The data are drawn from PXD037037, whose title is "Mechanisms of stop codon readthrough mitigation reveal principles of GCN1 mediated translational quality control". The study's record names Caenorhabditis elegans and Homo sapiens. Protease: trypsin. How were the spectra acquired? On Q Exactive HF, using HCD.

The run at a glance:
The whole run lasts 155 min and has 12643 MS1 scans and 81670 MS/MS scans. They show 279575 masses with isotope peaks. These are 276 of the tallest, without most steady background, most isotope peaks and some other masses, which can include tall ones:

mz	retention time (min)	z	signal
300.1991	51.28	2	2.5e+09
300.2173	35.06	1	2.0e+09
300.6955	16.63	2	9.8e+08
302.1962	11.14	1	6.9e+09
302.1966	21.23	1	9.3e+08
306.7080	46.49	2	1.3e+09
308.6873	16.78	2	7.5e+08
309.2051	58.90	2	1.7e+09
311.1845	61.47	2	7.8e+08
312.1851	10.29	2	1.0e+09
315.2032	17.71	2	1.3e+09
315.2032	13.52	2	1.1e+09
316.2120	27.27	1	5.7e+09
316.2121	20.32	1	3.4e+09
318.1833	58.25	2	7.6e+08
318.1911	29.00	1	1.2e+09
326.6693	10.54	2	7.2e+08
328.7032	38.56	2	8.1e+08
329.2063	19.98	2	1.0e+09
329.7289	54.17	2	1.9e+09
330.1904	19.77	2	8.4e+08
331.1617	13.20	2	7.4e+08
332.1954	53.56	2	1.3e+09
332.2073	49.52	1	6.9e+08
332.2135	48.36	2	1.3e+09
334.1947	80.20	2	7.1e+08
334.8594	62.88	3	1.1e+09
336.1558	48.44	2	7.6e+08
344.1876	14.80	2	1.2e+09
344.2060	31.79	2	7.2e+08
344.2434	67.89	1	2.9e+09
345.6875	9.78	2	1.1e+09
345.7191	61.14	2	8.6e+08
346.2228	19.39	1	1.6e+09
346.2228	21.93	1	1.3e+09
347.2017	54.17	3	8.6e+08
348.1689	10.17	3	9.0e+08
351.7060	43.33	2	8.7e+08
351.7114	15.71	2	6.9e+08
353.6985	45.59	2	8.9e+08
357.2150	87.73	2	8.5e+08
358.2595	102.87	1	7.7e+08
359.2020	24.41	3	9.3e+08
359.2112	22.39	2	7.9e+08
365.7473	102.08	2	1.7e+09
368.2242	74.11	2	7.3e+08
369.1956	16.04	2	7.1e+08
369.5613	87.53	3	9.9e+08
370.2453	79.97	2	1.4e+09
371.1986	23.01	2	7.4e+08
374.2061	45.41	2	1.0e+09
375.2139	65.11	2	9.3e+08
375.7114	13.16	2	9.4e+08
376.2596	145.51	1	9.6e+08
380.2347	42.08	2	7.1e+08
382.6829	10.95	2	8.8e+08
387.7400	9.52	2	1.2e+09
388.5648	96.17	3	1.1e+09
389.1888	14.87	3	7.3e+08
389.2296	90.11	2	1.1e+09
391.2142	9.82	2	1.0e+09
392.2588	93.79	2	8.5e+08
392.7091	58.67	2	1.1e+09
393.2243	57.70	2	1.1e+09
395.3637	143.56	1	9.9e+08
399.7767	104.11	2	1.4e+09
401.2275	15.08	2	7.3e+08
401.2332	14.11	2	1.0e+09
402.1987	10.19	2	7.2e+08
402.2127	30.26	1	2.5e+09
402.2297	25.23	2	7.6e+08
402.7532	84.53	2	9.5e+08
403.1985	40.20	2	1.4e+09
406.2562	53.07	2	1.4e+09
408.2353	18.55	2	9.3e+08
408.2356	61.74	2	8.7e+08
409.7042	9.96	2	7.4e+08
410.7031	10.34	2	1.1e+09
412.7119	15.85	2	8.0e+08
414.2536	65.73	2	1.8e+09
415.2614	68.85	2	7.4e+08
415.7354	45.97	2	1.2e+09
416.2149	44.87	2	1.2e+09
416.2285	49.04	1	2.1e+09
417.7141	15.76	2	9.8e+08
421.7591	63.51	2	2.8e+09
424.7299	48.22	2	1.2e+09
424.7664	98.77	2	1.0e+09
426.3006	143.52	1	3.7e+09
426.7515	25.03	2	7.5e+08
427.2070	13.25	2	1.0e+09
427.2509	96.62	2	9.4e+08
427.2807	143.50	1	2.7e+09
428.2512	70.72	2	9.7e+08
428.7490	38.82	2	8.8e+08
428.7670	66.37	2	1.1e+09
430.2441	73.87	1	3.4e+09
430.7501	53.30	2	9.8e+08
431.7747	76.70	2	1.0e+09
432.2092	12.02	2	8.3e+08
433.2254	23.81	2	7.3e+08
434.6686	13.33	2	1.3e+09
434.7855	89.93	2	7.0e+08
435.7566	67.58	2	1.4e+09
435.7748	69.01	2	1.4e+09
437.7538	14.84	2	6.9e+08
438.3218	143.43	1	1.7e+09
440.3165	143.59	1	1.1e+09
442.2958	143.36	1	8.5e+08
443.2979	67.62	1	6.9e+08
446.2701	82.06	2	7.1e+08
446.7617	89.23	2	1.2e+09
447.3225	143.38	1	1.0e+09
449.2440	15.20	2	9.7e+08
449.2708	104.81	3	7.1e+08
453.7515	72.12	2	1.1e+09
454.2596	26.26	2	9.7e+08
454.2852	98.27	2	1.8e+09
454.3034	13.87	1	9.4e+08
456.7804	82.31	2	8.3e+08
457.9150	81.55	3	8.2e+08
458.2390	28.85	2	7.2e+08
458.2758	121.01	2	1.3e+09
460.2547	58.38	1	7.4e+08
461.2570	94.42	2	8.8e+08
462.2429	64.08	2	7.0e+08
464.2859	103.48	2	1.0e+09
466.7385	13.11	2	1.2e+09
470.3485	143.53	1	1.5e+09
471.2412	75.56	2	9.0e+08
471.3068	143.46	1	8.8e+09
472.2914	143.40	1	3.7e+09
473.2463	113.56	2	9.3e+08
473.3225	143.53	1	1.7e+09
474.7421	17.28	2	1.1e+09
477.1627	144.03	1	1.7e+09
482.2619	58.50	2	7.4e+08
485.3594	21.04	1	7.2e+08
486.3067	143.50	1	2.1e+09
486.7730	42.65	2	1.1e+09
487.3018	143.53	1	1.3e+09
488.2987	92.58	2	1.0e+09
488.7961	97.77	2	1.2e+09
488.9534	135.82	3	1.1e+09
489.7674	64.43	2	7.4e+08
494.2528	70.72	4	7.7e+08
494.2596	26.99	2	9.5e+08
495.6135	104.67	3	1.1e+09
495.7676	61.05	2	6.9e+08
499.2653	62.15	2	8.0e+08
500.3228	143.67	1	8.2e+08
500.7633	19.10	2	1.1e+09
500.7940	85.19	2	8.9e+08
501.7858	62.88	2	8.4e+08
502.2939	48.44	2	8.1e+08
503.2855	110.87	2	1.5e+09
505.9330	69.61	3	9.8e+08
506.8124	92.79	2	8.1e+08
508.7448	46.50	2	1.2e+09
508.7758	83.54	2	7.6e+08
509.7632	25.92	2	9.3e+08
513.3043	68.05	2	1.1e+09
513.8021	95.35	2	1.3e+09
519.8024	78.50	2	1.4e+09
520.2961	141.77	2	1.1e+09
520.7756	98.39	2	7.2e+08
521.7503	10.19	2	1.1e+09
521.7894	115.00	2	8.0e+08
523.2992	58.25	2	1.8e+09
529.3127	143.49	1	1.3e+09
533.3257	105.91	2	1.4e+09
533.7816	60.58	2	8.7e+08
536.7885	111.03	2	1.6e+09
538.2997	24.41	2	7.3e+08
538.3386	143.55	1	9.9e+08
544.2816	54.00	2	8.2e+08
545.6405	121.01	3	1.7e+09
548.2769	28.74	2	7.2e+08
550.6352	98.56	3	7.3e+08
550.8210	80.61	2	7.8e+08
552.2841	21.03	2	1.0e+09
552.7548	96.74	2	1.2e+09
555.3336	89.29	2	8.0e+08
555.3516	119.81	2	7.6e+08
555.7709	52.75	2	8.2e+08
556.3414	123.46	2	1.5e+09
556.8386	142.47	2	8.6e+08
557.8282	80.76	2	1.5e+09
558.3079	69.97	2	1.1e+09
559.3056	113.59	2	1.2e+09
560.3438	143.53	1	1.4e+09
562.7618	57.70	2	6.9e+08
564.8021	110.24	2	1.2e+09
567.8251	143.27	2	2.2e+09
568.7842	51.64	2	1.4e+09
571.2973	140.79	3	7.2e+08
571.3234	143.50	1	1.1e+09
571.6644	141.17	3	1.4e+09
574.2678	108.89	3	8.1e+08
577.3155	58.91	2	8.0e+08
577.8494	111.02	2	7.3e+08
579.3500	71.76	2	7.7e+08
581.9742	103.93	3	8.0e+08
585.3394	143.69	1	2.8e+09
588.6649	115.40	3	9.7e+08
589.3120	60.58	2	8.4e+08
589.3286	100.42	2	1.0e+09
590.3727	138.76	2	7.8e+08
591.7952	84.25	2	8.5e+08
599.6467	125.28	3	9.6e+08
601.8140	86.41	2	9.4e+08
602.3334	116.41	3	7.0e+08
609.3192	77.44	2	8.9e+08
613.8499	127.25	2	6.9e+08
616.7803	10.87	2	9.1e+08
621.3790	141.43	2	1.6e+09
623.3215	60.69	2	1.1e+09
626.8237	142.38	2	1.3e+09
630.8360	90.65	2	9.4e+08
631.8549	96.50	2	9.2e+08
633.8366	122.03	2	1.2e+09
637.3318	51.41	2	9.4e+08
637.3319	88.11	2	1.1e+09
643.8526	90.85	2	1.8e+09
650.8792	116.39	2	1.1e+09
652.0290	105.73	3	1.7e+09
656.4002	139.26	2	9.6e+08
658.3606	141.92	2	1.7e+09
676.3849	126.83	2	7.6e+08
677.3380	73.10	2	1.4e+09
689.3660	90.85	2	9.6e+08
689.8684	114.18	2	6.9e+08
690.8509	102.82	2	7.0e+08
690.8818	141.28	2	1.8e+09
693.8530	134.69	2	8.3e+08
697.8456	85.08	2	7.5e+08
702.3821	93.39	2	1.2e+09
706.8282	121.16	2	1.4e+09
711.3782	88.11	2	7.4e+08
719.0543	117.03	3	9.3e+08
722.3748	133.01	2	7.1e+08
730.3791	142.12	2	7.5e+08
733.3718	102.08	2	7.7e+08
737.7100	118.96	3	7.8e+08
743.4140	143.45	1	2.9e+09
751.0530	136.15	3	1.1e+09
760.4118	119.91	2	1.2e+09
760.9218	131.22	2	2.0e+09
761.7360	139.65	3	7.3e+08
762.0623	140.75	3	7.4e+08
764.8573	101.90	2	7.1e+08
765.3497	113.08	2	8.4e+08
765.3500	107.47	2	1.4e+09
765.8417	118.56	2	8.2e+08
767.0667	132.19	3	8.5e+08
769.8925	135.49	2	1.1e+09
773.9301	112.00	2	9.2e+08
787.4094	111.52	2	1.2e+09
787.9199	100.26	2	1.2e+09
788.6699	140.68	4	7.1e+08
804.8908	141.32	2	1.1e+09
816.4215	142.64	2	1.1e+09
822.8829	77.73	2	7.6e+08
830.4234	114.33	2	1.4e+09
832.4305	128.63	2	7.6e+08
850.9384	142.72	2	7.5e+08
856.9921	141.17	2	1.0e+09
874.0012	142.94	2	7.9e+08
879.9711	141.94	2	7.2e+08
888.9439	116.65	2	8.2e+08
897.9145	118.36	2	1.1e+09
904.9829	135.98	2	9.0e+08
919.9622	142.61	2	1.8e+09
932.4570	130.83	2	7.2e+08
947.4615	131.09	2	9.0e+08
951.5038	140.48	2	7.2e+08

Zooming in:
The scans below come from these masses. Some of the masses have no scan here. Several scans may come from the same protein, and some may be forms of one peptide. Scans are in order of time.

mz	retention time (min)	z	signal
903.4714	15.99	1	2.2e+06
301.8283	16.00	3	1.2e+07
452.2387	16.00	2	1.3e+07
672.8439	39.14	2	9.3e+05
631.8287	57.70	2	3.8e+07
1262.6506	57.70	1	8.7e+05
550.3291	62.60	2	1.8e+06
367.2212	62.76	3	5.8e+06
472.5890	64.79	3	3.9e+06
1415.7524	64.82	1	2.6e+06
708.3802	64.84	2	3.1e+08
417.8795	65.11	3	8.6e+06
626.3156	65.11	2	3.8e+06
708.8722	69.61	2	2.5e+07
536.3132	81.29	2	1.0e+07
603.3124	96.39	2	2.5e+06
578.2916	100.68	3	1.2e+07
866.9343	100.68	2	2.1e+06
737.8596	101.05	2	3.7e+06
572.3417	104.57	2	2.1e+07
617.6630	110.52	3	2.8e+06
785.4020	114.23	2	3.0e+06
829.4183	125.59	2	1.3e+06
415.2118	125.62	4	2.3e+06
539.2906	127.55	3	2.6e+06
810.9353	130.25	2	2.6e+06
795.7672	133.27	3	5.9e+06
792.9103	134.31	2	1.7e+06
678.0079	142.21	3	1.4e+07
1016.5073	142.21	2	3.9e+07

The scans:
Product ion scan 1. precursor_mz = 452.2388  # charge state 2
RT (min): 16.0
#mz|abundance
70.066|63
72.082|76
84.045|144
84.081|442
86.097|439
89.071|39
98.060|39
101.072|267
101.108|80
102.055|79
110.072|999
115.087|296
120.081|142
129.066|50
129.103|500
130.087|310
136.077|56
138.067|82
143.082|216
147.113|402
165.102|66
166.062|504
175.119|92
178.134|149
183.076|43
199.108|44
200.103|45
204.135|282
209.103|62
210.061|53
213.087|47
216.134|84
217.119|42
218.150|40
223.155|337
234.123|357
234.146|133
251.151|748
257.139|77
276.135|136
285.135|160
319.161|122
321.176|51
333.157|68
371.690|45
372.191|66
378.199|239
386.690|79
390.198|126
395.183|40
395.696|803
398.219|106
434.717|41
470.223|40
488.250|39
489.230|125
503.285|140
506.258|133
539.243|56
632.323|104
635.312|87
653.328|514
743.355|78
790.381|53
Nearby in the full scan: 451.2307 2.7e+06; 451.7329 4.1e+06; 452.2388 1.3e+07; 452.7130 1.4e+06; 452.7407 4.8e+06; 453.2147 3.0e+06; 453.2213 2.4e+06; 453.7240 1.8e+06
First choice: LHFQGSSK
Match confidence: near certain
Explained peaks: 84.045 [imm(Q-NH3)], 84.081 [imm(K-NH3)], 86.097 [imm(L/I)], 101.072 [imm(Q)], 101.108 [imm(K)], 110.072 [imm(H)], 120.081 [imm(F)], 129.103 [y1-H2O], 130.087 [y1-NH3], 147.113 [y1], 216.134 [y2-H2O], 217.119 [y2-NH3], 223.155 [a2], 234.146 [y2], 251.151 [b2], 257.139 [internal HF-CO], 276.135 [internal FQ], 285.135 [internal HF], 321.176 [y3], 333.157 [internal FQG], 378.199 [y4], 386.690 [y7-H2O²⁺], 395.696 [y7²⁺], 398.219 [b3], 488.250 [y5-H2O], 489.230 [y5-NH3], 506.258 [y5], 635.312 [y6-H2O], 653.328 [y6], 790.381 [y7]

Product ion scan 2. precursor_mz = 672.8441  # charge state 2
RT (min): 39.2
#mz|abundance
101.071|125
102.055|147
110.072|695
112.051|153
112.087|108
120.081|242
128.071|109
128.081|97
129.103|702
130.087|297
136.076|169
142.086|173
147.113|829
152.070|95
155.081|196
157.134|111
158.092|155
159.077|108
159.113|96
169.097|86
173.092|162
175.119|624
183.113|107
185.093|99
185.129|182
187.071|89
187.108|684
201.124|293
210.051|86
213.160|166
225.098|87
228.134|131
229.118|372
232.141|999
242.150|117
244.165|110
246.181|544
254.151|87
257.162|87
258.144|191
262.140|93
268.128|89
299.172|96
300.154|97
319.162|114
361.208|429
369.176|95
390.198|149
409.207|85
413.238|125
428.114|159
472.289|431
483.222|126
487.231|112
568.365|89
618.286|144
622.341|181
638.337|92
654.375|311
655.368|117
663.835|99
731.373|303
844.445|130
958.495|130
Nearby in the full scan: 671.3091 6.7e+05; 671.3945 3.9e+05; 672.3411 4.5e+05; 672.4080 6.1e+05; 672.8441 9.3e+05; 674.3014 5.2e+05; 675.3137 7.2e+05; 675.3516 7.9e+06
First choice: EAK[+58.0055]NILNNAGDK
Match confidence: likely
Explained peaks: 102.055 [a1], 129.103 [y1-H2O], 130.087 [y1-NH3], 147.113 [y1], 173.092 [a2], 262.140 [y2], 319.162 [y3], 369.176 [b3-H2O], 390.198 [y4], 483.222 [b4-H2O], 618.286 [y6], 663.835 [parent-H2O²⁺], 731.373 [y7], 844.445 [y8], 958.495 [y9]

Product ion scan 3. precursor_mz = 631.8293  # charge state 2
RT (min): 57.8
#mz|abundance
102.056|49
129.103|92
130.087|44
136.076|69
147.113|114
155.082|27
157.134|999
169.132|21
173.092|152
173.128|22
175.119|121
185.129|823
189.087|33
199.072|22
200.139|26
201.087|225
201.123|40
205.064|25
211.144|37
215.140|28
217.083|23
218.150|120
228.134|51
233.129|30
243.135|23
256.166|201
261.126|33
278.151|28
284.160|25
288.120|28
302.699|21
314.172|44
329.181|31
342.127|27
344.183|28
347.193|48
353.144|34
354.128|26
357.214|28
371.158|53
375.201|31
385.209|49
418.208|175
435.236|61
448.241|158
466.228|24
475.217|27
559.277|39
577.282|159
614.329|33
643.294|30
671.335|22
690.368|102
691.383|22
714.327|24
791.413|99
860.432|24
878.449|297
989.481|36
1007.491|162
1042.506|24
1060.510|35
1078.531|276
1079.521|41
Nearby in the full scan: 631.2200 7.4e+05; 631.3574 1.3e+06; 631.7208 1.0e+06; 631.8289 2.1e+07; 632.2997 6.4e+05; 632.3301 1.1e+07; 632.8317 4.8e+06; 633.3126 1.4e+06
First choice: ALAESTIETEAK
Match confidence: near certain
Explained peaks: 102.056 [imm(E)], 129.103 [y1-H2O], 130.087 [y1-NH3], 147.113 [y1], 157.134 [a2], 173.092 [internal AE-CO], 185.129 [b2], 189.087 [internal ST], 199.072 [internal ES-H2O], 200.139 [y2-H2O], 201.087 [internal AE], 201.123 [y2-NH3], 215.140 [internal TI], 217.083 [internal ES], 218.150 [y2], 243.135 [internal IE], 256.166 [b3], 288.120 [internal AES], 314.172 [internal LAE], 329.181 [y3-H2O], 344.183 [internal TIE], 347.193 [y3], 357.214 [a4], 385.209 [b4], 448.241 [y4], 559.277 [y5-H2O], 577.282 [y5], 690.368 [y6], 791.413 [y7], 860.432 [y8-H2O], 878.449 [y8], 989.481 [y9-H2O], 1007.491 [y9], 1060.510 [y10-H2O], 1078.531 [y10]

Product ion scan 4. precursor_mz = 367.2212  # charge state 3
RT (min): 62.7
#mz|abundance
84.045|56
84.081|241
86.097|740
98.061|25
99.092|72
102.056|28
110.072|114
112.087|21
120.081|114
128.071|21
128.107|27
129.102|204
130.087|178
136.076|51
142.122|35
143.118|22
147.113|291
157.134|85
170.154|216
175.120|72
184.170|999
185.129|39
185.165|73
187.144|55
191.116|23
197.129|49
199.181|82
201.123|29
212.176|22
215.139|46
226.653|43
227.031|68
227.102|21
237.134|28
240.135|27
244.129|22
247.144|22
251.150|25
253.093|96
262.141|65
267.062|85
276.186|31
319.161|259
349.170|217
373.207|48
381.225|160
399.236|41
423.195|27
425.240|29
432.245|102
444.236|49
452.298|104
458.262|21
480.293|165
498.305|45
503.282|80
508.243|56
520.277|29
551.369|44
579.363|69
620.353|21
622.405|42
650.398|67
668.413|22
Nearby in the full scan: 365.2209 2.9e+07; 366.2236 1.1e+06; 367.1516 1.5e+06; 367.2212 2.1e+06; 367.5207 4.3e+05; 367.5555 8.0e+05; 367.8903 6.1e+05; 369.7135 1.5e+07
First choice: EIRVVAIGDK
Match confidence: near certain
Explained peaks: 84.045 [imm(E-H2O)], 84.081 [imm(K-NH3)], 86.097 [imm(L/I)], 102.056 [a1], 112.087 [imm(R-NH3)], 129.102 [y1-H2O], 130.087 [y1-NH3], 147.113 [y1], 191.116 [b3-H2O²⁺], 215.139 [a2], 244.129 [y2-H2O], 262.141 [y2], 319.161 [y3], 381.225 [b3-H2O], 399.236 [b3], 432.245 [y4], 480.293 [b4-H2O], 498.305 [b4], 503.282 [y5], 579.363 [b5-H2O], 650.398 [b6-H2O], 668.413 [b6]

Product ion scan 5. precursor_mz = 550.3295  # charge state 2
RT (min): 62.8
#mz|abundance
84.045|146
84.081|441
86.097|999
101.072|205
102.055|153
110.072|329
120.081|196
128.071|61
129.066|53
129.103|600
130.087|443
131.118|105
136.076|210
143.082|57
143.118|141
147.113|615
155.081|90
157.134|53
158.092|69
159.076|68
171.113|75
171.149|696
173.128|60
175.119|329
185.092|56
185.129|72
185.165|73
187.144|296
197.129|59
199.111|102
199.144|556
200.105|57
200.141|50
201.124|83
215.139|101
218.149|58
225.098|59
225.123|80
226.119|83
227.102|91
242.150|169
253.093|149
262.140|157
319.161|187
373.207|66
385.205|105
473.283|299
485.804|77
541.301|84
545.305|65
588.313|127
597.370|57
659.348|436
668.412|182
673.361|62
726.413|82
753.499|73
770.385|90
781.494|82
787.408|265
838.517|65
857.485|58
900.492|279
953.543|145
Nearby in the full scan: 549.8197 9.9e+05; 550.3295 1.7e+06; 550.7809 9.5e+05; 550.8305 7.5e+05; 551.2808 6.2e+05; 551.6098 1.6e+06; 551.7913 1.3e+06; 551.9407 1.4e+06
Same neutral mass as scan 4, in a different charge state and at about the same time. Shared peaks include that scan's b6, y1, y2 and y3.
First choice: EIRVVAIGDK
Match confidence: near certain
Explained peaks: 84.045 [imm(E-H2O)], 84.081 [imm(K-NH3)], 86.097 [imm(L/I)], 102.055 [a1], 129.103 [y1-H2O], 130.087 [y1-NH3], 147.113 [y1], 215.139 [a2], 225.123 [b2-H2O], 242.150 [internal AIG], 262.140 [y2], 319.161 [y3], 485.804 [y9²⁺], 597.370 [b5], 668.412 [b6], 753.499 [a7], 781.494 [b7], 838.517 [b8], 953.543 [b9]

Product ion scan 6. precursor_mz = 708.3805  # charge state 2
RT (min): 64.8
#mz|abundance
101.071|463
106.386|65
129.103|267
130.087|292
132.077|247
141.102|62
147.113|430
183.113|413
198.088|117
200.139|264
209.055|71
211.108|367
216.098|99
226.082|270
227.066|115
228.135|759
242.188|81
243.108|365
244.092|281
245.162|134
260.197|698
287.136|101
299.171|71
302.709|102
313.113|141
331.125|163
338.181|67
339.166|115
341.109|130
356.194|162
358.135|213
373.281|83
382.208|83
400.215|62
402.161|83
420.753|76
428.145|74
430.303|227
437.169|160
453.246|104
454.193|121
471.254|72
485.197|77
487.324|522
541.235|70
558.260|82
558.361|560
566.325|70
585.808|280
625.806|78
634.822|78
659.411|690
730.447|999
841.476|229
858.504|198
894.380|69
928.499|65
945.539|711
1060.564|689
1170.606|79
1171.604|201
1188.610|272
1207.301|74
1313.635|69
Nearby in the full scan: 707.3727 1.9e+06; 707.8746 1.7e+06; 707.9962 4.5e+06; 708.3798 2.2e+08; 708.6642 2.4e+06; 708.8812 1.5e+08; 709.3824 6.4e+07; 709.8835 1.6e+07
First choice: LNQDSQATAGGILK
Match confidence: near certain
Explained peaks: 101.071 [imm(Q)], 129.103 [y1-H2O], 130.087 [y1-NH3], 147.113 [y1], 198.088 [internal SQ-H2O], 200.139 [a2], 211.108 [b2-NH3], 216.098 [internal SQ], 228.135 [b2], 242.188 [y2-H2O], 243.108 [internal NQ], 244.092 [internal QD], 260.197 [y2], 287.136 [internal SQA], 299.171 [internal AGGI], 313.113 [internal QDS-H2O], 331.125 [internal QDS], 338.181 [b3-H2O], 339.166 [b3-NH3], 356.194 [b3], 358.135 [internal NQD], 373.281 [y3], 402.161 [internal DSQA], 420.753 [y9-H2O²⁺], 430.303 [y4], 454.193 [b4-NH3], 487.324 [y5], 558.361 [y6], 585.808 [y12-H2O²⁺], 659.411 [y7], 730.447 [y8], 841.476 [y9-NH3], 858.504 [y9], 945.539 [y10], 1060.564 [y11], 1170.606 [y12-H2O], 1171.604 [y12-NH3]

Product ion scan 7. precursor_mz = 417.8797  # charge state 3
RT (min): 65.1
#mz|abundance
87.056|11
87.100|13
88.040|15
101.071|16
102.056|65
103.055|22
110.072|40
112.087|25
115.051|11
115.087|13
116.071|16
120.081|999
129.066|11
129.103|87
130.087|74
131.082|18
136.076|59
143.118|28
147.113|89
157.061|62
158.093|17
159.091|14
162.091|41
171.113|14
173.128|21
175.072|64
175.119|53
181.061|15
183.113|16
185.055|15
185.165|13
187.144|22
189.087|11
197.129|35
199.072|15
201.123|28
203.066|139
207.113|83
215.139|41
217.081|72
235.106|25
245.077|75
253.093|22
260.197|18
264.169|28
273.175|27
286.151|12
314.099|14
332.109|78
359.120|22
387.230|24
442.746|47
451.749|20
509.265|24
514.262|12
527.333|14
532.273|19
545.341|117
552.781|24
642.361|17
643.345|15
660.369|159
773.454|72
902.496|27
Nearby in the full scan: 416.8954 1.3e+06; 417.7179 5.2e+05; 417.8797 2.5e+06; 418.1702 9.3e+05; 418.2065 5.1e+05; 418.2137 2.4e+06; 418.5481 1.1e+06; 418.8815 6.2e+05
First choice: FSDEIDERLK
Match confidence: near certain
Explained peaks: 88.040 [imm(D)], 102.056 [imm(E)], 112.087 [imm(R-NH3)], 120.081 [imm(F)], 129.103 [y1-H2O], 130.087 [y1-NH3], 147.113 [y1], 175.072 [internal SD-CO], 185.055 [internal SD-H2O], 203.066 [internal SD], 207.113 [a2], 217.081 [internal DE-CO], 235.106 [b2], 245.077 [internal DE], 260.197 [y2], 264.169 [y4-H2O²⁺], 273.175 [y4²⁺], 286.151 [internal ER], 314.099 [internal SDE-H2O], 332.109 [internal SDE], 387.230 [y6²⁺], 442.746 [y7-H2O²⁺], 451.749 [y7²⁺], 509.265 [y8²⁺], 514.262 [internal IDER], 527.333 [y4-H2O], 545.341 [y4], 552.781 [y9²⁺], 642.361 [y5-H2O], 643.345 [y5-NH3], 660.369 [y5], 773.454 [y6], 902.496 [y7]

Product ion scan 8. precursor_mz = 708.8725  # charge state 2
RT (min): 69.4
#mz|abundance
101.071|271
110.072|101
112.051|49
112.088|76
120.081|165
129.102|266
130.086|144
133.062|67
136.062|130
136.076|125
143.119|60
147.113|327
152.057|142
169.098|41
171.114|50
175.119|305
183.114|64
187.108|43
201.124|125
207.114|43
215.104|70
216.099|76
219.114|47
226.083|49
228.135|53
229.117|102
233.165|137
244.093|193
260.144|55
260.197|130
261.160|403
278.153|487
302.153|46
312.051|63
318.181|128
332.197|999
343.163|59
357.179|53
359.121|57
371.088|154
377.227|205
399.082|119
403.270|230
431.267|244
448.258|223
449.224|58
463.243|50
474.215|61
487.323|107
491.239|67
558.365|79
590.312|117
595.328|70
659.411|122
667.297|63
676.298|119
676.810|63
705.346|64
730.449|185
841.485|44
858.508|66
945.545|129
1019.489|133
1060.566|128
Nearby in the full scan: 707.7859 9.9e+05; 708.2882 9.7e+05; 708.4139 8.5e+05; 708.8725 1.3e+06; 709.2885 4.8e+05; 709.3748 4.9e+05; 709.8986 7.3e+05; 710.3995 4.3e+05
Relative to scan 6, this peptide measures about 0.98 Da heavier. The peaks in common include scan 6's y2, y5, y6, y7, y8, y9, y10 and y11. Moved by the same mass: that scan's b2 to 229.117, b3 to 357.179.
First choice: LN[+0.9840]QDSQATAGGILK
Match confidence: very likely
Other possibilities: LNQ[+0.9840]DSQATAGGILK, long shot
Explained peaks (first sequence): 101.071 [imm(Q)], 129.102 [y1-H2O], 130.086 [y1-NH3], 147.113 [y1], 201.124 [a2], 228.135 [internal GGI], 229.117 [b2], 260.197 [y2], 357.179 [b3], 359.121 [internal N[+0.9840]QD], 487.323 [y5], 558.365 [y6], 659.411 [y7], 730.449 [y8], 841.485 [y9-NH3], 858.508 [y9], 945.545 [y10], 1060.566 [y11]

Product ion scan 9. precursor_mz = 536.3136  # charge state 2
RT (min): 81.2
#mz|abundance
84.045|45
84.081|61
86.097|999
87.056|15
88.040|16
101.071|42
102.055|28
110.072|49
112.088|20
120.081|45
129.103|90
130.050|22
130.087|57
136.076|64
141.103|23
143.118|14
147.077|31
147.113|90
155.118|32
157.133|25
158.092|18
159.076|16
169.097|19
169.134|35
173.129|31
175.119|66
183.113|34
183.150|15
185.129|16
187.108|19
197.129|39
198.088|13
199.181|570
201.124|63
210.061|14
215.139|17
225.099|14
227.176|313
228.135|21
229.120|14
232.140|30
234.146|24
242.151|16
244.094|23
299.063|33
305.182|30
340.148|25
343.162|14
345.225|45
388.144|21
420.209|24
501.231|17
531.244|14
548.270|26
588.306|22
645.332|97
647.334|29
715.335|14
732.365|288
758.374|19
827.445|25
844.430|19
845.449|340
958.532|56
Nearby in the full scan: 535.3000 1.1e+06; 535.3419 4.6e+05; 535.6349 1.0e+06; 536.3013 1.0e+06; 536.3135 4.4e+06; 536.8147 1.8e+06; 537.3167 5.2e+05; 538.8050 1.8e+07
First choice: ILLSGNEIGR
Match confidence: near certain
Explained peaks: 84.045 [imm(E-H2O)], 86.097 [imm(L/I)], 87.056 [imm(N)], 102.055 [imm(E)], 112.088 [imm(R-NH3)], 158.092 [y1-NH3], 173.129 [internal LS-CO], 175.119 [y1], 183.113 [internal LS-H2O], 199.181 [a2], 201.124 [internal LS], 227.176 [b2], 232.140 [y2], 244.094 [internal NE], 345.225 [y3], 388.144 [internal SGNE], 588.306 [y5], 645.332 [y6], 715.335 [y7-NH3], 732.365 [y7], 827.445 [y8-H2O], 845.449 [y8], 958.532 [y9]

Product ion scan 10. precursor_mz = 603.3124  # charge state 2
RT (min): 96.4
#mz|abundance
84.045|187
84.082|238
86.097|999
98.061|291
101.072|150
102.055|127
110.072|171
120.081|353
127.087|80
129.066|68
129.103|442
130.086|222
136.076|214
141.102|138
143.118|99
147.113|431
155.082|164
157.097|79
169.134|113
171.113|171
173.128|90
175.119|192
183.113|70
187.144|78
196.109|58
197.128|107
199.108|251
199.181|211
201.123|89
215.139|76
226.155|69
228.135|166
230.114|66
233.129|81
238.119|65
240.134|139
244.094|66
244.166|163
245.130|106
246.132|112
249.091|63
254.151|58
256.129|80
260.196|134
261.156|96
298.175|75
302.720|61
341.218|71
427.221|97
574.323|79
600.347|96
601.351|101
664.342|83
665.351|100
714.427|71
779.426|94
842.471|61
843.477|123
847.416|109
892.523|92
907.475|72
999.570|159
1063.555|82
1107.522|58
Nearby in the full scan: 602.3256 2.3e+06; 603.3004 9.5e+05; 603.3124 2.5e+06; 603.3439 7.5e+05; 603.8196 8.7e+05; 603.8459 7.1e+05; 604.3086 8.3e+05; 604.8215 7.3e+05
First choice: no peptide assigned

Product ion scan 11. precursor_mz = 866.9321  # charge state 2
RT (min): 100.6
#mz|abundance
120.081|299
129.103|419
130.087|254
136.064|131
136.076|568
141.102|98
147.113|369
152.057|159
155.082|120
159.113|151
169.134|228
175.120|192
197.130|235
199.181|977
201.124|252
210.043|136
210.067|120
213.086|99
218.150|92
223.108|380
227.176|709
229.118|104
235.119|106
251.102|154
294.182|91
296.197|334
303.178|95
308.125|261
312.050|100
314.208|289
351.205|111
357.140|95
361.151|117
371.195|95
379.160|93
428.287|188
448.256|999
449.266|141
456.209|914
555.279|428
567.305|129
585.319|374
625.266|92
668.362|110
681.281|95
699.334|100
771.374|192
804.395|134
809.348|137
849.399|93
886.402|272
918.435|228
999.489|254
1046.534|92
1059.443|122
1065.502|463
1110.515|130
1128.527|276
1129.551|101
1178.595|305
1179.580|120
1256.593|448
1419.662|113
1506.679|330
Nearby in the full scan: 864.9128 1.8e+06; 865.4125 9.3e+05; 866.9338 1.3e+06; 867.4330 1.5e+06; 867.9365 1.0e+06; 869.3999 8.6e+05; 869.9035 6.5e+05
First choice: ILSYGAELDADHPGFK
Match confidence: near certain
Explained peaks: 120.081 [imm(F)], 129.103 [y1-H2O], 130.087 [y1-NH3], 136.076 [imm(Y)], 147.113 [y1], 155.082 [internal PG], 199.181 [a2], 201.124 [internal LS], 223.108 [internal SY-CO], 227.176 [b2], 229.118 [internal LD], 235.119 [internal HP], 251.102 [internal SY], 294.182 [y2], 296.197 [b3-H2O], 308.125 [internal SYG], 314.208 [b3], 351.205 [y3], 371.195 [internal GAEL], 379.160 [internal SYGA], 448.256 [y4], 585.319 [y5], 771.374 [y7], 886.402 [y8], 999.489 [y9], 1110.515 [y10-H2O], 1128.527 [y10], 1256.593 [y12], 1419.662 [y13], 1506.679 [y14]

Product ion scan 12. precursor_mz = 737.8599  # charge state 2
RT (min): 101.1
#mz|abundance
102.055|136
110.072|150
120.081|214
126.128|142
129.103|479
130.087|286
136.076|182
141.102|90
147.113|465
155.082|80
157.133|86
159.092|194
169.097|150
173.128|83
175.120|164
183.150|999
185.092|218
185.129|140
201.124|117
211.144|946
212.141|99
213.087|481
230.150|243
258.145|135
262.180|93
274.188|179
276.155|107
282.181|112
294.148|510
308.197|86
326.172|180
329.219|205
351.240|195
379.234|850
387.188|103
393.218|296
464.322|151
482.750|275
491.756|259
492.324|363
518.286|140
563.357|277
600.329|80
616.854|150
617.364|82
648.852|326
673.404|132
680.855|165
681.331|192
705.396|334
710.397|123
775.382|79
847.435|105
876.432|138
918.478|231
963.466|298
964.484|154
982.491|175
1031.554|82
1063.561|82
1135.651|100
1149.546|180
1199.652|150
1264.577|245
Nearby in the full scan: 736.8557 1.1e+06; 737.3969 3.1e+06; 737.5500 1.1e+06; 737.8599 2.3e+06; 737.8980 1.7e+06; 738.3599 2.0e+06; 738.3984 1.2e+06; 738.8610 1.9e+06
First choice: LPDWSTEQLEEK
Match confidence: near certain
Explained peaks: 102.055 [imm(E)], 129.103 [y1-H2O], 130.087 [y1-NH3], 147.113 [y1], 159.092 [imm(W)], 183.150 [a2], 211.144 [b2], 258.145 [y2-H2O], 276.155 [y2], 326.172 [b3], 387.188 [y3-H2O], 518.286 [y4], 775.382 [y6], 876.432 [y7], 963.466 [y8], 1149.546 [y9], 1264.577 [y10]

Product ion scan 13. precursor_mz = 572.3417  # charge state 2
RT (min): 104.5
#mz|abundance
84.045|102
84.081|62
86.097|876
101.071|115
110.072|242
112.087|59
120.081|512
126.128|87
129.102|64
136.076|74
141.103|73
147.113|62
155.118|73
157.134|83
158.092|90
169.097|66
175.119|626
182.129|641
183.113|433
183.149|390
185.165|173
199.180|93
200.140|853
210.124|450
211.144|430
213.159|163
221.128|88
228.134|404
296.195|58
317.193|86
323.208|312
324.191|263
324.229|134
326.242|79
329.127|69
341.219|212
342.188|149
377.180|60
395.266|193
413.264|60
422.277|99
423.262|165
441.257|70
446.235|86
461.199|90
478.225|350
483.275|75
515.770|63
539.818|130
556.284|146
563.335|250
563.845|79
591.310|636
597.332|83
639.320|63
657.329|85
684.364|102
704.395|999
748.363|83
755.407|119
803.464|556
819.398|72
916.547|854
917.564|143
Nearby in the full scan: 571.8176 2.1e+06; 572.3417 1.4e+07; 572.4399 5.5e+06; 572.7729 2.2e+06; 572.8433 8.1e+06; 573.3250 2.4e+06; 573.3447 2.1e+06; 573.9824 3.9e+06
First choice: QVLVLITSDR
Match confidence: near certain
Explained peaks: 84.045 [imm(Q-NH3)], 86.097 [imm(L/I)], 101.071 [a1], 112.087 [imm(R-NH3)], 158.092 [y1-NH3], 175.119 [y1], 185.165 [internal VL-CO], 200.140 [a2], 210.124 [b2-H2O], 213.159 [internal VL], 228.134 [b2], 323.208 [b3-H2O], 324.191 [b3-NH3], 326.242 [internal LVL], 341.219 [b3], 377.180 [y3], 422.277 [b4-H2O], 423.262 [b4-NH3], 461.199 [y4-NH3], 478.225 [y4], 563.335 [parent-H2O²⁺], 591.310 [y5], 704.395 [y6], 803.464 [y7], 916.547 [y8]

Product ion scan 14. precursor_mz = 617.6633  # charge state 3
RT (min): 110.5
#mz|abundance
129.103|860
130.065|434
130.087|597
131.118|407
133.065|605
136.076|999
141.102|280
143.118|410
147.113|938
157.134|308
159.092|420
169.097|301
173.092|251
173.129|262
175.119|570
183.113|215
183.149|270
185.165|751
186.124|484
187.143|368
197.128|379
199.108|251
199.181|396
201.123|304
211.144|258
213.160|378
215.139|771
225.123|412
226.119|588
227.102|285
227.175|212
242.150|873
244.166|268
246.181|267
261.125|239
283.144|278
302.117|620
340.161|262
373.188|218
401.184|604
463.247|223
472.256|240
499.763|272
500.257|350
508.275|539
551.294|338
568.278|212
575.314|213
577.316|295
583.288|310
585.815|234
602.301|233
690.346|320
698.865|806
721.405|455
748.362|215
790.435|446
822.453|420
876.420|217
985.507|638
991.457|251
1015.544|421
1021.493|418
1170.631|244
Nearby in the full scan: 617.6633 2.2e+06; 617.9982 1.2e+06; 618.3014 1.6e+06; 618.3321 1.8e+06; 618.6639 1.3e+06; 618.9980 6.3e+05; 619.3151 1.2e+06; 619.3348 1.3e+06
First choice: IQVNPEK[+57.0215]YTGIATGFR
Match confidence: very likely
Explained peaks: 136.076 [imm(Y)], 175.119 [y1], 225.123 [b2-NH3], 242.150 [b2], 551.294 [y5], 585.815 [y10²⁺], 690.346 [y12-NH3²⁺], 698.865 [y12²⁺], 721.405 [y7], 822.453 [y8], 985.507 [y9], 1170.631 [y10]

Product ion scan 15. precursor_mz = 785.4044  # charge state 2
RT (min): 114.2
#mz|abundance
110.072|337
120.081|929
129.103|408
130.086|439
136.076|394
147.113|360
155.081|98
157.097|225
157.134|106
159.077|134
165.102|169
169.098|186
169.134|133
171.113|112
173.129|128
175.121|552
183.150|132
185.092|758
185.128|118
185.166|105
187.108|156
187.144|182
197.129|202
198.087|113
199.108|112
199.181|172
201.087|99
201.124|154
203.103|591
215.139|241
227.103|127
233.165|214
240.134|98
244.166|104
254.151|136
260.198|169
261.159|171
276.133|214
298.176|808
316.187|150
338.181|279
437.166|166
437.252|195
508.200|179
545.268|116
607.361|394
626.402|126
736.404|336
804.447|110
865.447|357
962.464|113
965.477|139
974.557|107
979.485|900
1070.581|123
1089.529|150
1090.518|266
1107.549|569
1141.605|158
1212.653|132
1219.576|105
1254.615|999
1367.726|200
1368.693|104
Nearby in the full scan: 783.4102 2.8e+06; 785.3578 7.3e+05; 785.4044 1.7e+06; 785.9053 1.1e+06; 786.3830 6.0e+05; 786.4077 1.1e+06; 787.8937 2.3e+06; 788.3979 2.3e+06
First choice: TTIFQNEEGLVYR
Match confidence: near certain
Explained peaks: 120.081 [imm(F)], 136.076 [imm(Y)], 171.113 [internal GL], 175.121 [y1], 185.092 [b2-H2O], 187.144 [internal TI-CO], 197.129 [internal TI-H2O], 203.103 [b2], 215.139 [internal TI], 233.165 [internal IF-CO], 261.159 [internal IF], 276.133 [internal FQ], 298.176 [b3-H2O], 316.187 [b3], 338.181 [y2], 437.252 [y3], 545.268 [y9-H2O²⁺], 607.361 [y5], 736.404 [y6], 865.447 [y7], 962.464 [y8-NH3], 979.485 [y8], 1089.529 [y9-H2O], 1090.518 [y9-NH3], 1107.549 [y9], 1254.615 [y10]

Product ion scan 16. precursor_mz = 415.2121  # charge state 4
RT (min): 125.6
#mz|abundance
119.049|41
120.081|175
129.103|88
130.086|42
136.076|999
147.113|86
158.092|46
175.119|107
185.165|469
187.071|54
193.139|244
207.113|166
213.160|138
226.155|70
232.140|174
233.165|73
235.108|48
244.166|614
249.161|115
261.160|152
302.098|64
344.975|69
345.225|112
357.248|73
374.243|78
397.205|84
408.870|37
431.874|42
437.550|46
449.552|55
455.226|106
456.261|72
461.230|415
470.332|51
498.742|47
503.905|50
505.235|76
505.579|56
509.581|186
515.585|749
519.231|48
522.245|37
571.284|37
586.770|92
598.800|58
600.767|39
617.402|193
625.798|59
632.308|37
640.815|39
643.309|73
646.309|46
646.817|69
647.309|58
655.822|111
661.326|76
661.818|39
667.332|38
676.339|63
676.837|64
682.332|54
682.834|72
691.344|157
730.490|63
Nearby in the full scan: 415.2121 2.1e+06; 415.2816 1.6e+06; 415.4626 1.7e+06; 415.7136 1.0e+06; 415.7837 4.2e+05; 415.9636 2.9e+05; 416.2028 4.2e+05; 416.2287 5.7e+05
Relative to scan 9, this peptide measures about 586.21 Da heavier. Recurring here: scan 9's y1, y2 and y3.
First choice: LYANSILLSGNEIGR, carrying a calcium ion in place of two protons (+37.947 Da) at an undetermined site
Match confidence: very likely
Explained peaks: 136.076 [imm(Y)], 158.092 [y1-NH3], 175.119 [y1], 232.140 [y2], 249.161 [a2], 345.225 [y3], 498.742 [y9²⁺], 598.800 [y11²⁺], 646.817 [y12-H2O²⁺], 647.309 [y12-NH3²⁺], 655.822 [y12²⁺], 682.332 [y13-H2O²⁺], 682.834 [y13-NH3²⁺], 691.344 [y13²⁺]

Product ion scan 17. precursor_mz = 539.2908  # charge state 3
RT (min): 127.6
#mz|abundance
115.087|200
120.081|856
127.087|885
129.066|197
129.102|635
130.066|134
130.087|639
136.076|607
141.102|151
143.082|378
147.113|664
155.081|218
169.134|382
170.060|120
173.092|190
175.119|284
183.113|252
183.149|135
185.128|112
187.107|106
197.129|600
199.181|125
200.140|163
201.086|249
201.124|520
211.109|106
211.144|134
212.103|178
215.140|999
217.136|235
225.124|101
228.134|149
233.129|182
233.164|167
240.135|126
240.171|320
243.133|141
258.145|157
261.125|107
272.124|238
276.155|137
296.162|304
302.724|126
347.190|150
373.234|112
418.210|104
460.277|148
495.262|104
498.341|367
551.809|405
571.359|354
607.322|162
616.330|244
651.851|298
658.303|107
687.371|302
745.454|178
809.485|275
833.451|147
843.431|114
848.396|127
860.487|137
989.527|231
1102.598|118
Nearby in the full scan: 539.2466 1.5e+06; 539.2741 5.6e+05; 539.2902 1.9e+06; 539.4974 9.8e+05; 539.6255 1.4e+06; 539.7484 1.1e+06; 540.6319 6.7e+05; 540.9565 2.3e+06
First choice: EIAAEIEDLRESLK
Match confidence: near certain
Explained peaks: 129.102 [y1-H2O], 130.087 [y1-NH3], 147.113 [y1], 215.140 [a2], 225.124 [b2-H2O], 243.133 [b2], 272.124 [internal AAE], 296.162 [b3-H2O], 373.234 [y6²⁺], 495.262 [y8²⁺], 551.809 [y9²⁺], 607.322 [y10-H2O²⁺], 616.330 [y10²⁺], 651.851 [y11²⁺], 687.371 [y12²⁺], 745.454 [y6], 860.487 [y7], 989.527 [y8], 1102.598 [y9]

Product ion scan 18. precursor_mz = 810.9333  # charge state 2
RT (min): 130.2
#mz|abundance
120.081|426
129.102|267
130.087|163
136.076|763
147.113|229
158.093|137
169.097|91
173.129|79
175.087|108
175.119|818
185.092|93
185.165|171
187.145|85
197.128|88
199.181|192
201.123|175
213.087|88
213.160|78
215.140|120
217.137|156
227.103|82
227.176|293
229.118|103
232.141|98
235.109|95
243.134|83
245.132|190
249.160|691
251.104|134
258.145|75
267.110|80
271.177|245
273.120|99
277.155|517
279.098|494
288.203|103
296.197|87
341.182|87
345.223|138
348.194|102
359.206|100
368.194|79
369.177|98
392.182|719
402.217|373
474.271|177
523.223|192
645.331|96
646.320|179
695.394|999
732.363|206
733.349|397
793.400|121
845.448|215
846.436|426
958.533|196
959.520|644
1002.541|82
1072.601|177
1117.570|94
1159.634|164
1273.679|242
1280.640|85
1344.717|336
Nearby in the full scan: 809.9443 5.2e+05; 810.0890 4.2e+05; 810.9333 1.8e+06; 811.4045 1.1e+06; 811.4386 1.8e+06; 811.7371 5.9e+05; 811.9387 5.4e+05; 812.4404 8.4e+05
Relative to scan 16, the neutral mass is about 36.97 Da lighter. Shared peaks include scan 16's y1, y2 and y3.
First choice: LYANSILLSGN[+0.9840]EIGR
Match confidence: near certain
Explained peaks: 136.076 [imm(Y)], 158.093 [y1-NH3], 173.129 [internal SI-CO], 175.119 [y1], 199.181 [internal IL-CO], 201.123 [internal SI], 215.140 [internal EI-CO], 227.176 [internal IL], 232.141 [y2], 235.109 [internal YA], 243.134 [internal EI], 249.160 [a2], 258.145 [internal LSG], 273.120 [internal ANS], 277.155 [b2], 345.223 [y3], 348.194 [b3], 474.271 [y4], 645.331 [b6-NH3], 646.320 [y6], 733.349 [y7], 846.436 [y8], 958.533 [b9-NH3], 959.520 [y9], 1072.601 [y10], 1159.634 [y11], 1273.679 [y12], 1344.717 [y13]

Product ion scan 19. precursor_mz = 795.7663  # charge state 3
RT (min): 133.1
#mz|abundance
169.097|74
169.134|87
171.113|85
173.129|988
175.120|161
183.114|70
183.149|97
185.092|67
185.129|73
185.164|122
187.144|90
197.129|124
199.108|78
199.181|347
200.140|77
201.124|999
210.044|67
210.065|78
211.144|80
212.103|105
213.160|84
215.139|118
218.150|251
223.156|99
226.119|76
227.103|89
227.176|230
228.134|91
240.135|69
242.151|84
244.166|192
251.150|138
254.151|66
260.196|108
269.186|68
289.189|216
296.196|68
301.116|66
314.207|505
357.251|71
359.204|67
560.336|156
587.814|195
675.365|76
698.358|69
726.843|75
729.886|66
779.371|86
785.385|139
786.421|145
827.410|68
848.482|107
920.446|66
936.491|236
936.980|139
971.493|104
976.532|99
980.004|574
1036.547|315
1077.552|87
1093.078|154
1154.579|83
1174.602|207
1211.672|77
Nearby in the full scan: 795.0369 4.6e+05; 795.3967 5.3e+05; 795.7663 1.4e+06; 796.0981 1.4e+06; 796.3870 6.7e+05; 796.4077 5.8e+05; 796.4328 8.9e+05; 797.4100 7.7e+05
First choice: SILLSGNEIGRAPPSFADASIAAK
Match confidence: near certain
Explained peaks: 169.097 [internal AP], 171.113 [internal IG], 173.129 [a2], 183.114 [b2-H2O], 185.092 [internal PS], 185.129 [internal IA], 199.181 [internal IL-CO], 200.140 [y2-H2O], 201.124 [b2], 218.150 [y2], 227.176 [internal IL], 289.189 [y3], 296.196 [b3-H2O], 301.116 [internal GNE], 314.207 [b3], 560.336 [y6], 587.814 [y12²⁺], 675.365 [y7], 729.886 [y15²⁺], 786.421 [y16²⁺], 936.491 [y19²⁺], 971.493 [y20-NH3²⁺], 980.004 [y20²⁺], 1036.547 [y21²⁺], 1077.552 [y11], 1093.078 [y22²⁺], 1174.602 [y12], 1211.672 [b12]

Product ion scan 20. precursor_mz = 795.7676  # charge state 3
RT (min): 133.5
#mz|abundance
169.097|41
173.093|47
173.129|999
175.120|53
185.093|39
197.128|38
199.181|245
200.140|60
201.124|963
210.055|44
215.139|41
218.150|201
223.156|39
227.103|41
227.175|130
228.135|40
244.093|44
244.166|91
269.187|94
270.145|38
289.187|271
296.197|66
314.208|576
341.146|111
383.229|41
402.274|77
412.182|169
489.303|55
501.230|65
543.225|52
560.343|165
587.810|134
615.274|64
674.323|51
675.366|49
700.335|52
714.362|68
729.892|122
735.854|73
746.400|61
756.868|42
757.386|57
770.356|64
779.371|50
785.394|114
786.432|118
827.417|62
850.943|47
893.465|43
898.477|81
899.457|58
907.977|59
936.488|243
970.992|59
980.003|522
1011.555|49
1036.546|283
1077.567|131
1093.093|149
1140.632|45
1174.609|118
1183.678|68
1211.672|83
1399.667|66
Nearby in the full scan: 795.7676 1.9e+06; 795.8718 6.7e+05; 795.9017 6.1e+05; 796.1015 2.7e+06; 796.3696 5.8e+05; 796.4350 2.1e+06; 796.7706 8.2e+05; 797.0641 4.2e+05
The same precursor as scan 19 and at about the same time. Recurring here: scan 19's y12, y12²⁺, y15²⁺, y16²⁺, y19²⁺, y20²⁺, y21²⁺ and y22²⁺.
First choice: SILLSGNEIGRAPPSFADASIAAK
Match confidence: near certain
Explained peaks: 169.097 [internal AP], 173.129 [a2], 185.093 [internal PS], 199.181 [internal IL-CO], 200.140 [y2-H2O], 201.124 [b2], 218.150 [y2], 227.175 [internal IL], 244.093 [internal NE], 289.187 [y3], 296.197 [b3-H2O], 314.208 [b3], 402.274 [y4], 489.303 [y5], 560.343 [y6], 587.810 [y12²⁺], 615.274 [internal PPSFAD], 675.366 [y7], 729.892 [y15²⁺], 746.400 [y8], 786.432 [y16²⁺], 850.943 [y17²⁺], 893.465 [y9], 899.457 [y18-NH3²⁺], 907.977 [y18²⁺], 936.488 [y19²⁺], 970.992 [y20-H2O²⁺], 980.003 [y20²⁺], 1036.546 [y21²⁺], 1077.567 [y11], 1093.093 [y22²⁺], 1140.632 [b11], 1174.609 [y12], 1183.678 [a12], 1211.672 [b12]

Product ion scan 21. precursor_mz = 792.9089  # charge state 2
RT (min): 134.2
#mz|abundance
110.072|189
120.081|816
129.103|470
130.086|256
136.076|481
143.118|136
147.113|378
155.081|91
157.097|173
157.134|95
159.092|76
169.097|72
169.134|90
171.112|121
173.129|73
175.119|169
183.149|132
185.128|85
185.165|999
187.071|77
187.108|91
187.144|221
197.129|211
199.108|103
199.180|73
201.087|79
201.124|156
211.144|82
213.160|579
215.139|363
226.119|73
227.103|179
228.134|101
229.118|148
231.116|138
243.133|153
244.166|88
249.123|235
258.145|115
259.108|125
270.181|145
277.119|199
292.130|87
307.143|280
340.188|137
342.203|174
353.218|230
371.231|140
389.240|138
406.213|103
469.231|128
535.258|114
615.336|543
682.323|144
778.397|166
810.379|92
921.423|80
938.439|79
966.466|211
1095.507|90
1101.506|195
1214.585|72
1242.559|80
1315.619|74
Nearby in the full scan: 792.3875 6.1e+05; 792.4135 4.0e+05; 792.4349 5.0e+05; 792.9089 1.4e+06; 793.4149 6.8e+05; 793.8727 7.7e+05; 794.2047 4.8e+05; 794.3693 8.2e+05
First choice: GVITLYQQFEVC[+57.0215]K
Match confidence: near certain
Explained peaks: 120.081 [imm(F)], 129.103 [a2], 130.086 [y1-NH3], 136.076 [imm(Y)], 147.113 [y1], 157.097 [b2], 270.181 [b3], 307.143 [y2], 353.218 [b4-H2O], 371.231 [b4], 406.213 [y3], 535.258 [y4], 682.323 [y5], 810.379 [y6], 921.423 [y7-NH3], 938.439 [y7], 1101.506 [y8], 1214.585 [y9], 1315.619 [y10]
Probably mixed in: LVEFEGMYPELEK [z=2] - 213.160 [b2], 342.203 [b3], 389.240 [y3], 615.336 [y5], 778.397 [y6], 966.466 [y8], 1095.507 [y9]

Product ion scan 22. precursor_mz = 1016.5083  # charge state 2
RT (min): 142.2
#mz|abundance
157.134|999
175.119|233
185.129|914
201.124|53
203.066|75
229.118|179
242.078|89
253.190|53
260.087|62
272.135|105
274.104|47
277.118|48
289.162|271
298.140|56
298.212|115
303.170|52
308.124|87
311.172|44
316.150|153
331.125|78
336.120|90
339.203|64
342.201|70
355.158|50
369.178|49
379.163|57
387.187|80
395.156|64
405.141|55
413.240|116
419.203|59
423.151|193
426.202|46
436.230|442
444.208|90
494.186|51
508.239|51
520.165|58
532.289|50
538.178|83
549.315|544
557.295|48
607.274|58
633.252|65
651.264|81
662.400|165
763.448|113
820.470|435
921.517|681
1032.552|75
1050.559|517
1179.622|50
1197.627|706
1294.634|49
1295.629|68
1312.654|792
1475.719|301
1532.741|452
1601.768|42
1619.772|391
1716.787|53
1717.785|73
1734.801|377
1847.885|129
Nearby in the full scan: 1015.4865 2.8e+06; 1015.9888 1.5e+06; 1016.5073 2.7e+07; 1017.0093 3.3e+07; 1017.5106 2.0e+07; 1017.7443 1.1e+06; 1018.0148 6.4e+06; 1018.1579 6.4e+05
First choice: AILDSGYDFETGTILFNR
Match confidence: near certain
Explained peaks: 157.134 [a2], 175.119 [y1], 185.129 [b2], 201.124 [internal LD-CO], 203.066 [internal DS], 229.118 [internal LD], 242.078 [internal DSG-H2O], 260.087 [internal DSG], 272.135 [y2-NH3], 277.118 [internal FE], 289.162 [y2], 298.140 [internal LDS-H2O], 298.212 [b3], 308.124 [internal SGY], 316.150 [internal LDS], 336.120 [internal GYD], 342.201 [internal ILD], 413.240 [b4], 419.203 [y3-NH3], 423.151 [internal DSGY], 436.230 [y3], 532.289 [y4-NH3], 549.315 [y4], 557.295 [b6], 662.400 [y5], 763.448 [y6], 820.470 [y7], 921.517 [y8], 1032.552 [y9-H2O], 1050.559 [y9], 1179.622 [y10-H2O], 1197.627 [y10], 1294.634 [y11-H2O], 1295.629 [y11-NH3], 1312.654 [y11], 1475.719 [y12], 1532.741 [y13], 1601.768 [y14-H2O], 1619.772 [y14], 1716.787 [y15-H2O], 1717.785 [y15-NH3], 1734.801 [y15], 1847.885 [y16]

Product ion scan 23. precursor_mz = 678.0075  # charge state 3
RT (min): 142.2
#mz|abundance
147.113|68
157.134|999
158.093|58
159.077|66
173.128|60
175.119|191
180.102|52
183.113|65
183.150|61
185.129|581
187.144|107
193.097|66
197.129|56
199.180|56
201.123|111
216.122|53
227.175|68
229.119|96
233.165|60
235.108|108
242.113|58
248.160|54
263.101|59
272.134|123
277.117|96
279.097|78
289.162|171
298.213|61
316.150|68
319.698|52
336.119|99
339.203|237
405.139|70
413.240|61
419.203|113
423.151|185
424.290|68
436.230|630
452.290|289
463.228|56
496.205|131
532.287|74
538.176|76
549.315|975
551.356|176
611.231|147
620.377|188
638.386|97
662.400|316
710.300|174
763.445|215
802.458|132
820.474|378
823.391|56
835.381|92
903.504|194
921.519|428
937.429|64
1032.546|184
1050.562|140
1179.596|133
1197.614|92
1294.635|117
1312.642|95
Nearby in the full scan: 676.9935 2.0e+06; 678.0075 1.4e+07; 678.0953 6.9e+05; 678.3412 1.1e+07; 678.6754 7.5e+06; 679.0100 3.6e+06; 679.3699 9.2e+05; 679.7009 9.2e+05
The same neutral mass as scan 22, at another charge and at about the same time. Shared peaks include that scan's y4, y5, y6, y7, y8, y9, y10 and y11.
First choice: AILDSGYDFETGTILFNR
Match confidence: near certain
Explained peaks: 157.134 [a2], 158.093 [y1-NH3], 159.077 [internal TG], 175.119 [y1], 185.129 [b2], 199.180 [internal IL-CO], 201.123 [internal LD-CO], 227.175 [internal IL], 229.119 [internal LD], 235.108 [internal DF-CO], 263.101 [internal DF], 272.134 [y2-NH3], 277.117 [internal FE], 279.097 [internal YD], 289.162 [y2], 298.213 [b3], 316.150 [internal LDS], 336.119 [internal GYD], 413.240 [b4], 419.203 [y3-NH3], 423.151 [internal DSGY], 436.230 [y3], 532.287 [y4-NH3], 549.315 [y4], 662.400 [y5], 763.445 [y6], 802.458 [y7-H2O], 820.474 [y7], 835.381 [b8], 903.504 [y8-H2O], 921.519 [y8], 1032.546 [y9-H2O], 1050.562 [y9], 1197.614 [y10], 1294.635 [y11-H2O], 1312.642 [y11]

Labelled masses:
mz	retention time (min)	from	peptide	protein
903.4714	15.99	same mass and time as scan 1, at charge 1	LHFQGSSK	daf-41
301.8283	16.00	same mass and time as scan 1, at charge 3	LHFQGSSK	daf-41
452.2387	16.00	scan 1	LHFQGSSK	daf-41
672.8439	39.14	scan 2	EAK[+58.0055]NILNNAGDK (uncertain)	F-ATPase gamma subunit (Q95XJ0), if the peptide is right
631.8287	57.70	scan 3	ALAESTIETEAK	fard-1
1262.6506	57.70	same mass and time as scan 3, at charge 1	ALAESTIETEAK	fard-1
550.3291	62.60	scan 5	EIRVVAIGDK	F-ATPase gamma subunit (Q95XJ0)
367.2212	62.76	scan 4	EIRVVAIGDK	F-ATPase gamma subunit (Q95XJ0)
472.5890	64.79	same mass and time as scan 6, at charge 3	LNQDSQATAGGILK	F01G4.6
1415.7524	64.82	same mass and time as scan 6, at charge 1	LNQDSQATAGGILK	F01G4.6
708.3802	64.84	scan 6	LNQDSQATAGGILK	F01G4.6
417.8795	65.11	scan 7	FSDEIDERLK	cyn-12
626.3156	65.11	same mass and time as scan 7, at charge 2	FSDEIDERLK	cyn-12
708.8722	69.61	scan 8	LN[+0.9840]QDSQATAGGILK (site uncertain)	F01G4.6
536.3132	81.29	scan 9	ILLSGNEIGR	F-ATPase gamma subunit (Q95XJ0)
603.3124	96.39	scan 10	not assigned	-
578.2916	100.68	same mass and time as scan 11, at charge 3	ILSYGAELDADHPGFK	pah-1 (or a close relative)
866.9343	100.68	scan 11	ILSYGAELDADHPGFK	pah-1 (or a close relative)
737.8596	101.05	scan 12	LPDWSTEQLEEK	RRM domain-containing protein (Q9TYT7)
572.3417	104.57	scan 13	QVLVLITSDR	F-ATPase gamma subunit (Q95XJ0)
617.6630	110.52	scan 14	IQVNPEK[+57.0215]YTGIATGFR	F01G4.6
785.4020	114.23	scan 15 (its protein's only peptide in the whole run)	TTIFQNEEGLVYR	tofu-2 (rests on one peptide)
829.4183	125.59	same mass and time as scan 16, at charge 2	LYANSILLSGNEIGR with a calcium ion in place of two protons (+37.947 Da); the site is not settled	F-ATPase gamma subunit (Q95XJ0)
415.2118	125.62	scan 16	LYANSILLSGNEIGR, carrying a calcium ion in place of two protons (+37.947 Da) at an undetermined site	F-ATPase gamma subunit (Q95XJ0)
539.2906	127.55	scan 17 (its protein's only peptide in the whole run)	EIAAEIEDLRESLK	gfl-1 (rests on one peptide)
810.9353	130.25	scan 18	LYANSILLSGN[+0.9840]EIGR	F-ATPase gamma subunit (Q95XJ0)
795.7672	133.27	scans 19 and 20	SILLSGNEIGRAPPSFADASIAAK	F-ATPase gamma subunit (Q95XJ0)
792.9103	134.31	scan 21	GVITLYQQFEVC[+57.0215]K	Ribosome assembly factor mrt4 (Q19302)
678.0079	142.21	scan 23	AILDSGYDFETGTILFNR	F-ATPase gamma subunit (Q95XJ0)
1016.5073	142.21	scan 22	AILDSGYDFETGTILFNR	F-ATPase gamma subunit (Q95XJ0)

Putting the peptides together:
- Scans 4, 5, 9, 13, 16, 18, 19, 20, 22 and 23: 6 peptides of F-ATPase gamma subunit (CELE_Y69A2AR.18, Q95XJ0). These scans cover residues 95-104, 129-138 and 146-191 of its 299 residues. Scan 2 may belong here too.
- Scans 6, 8 and 14: 2 peptides of Phosphate carrier protein, mitochondrial (F01G4.6, P40614). These scans cover residues 71-86 and 269-282 of its 340 residues.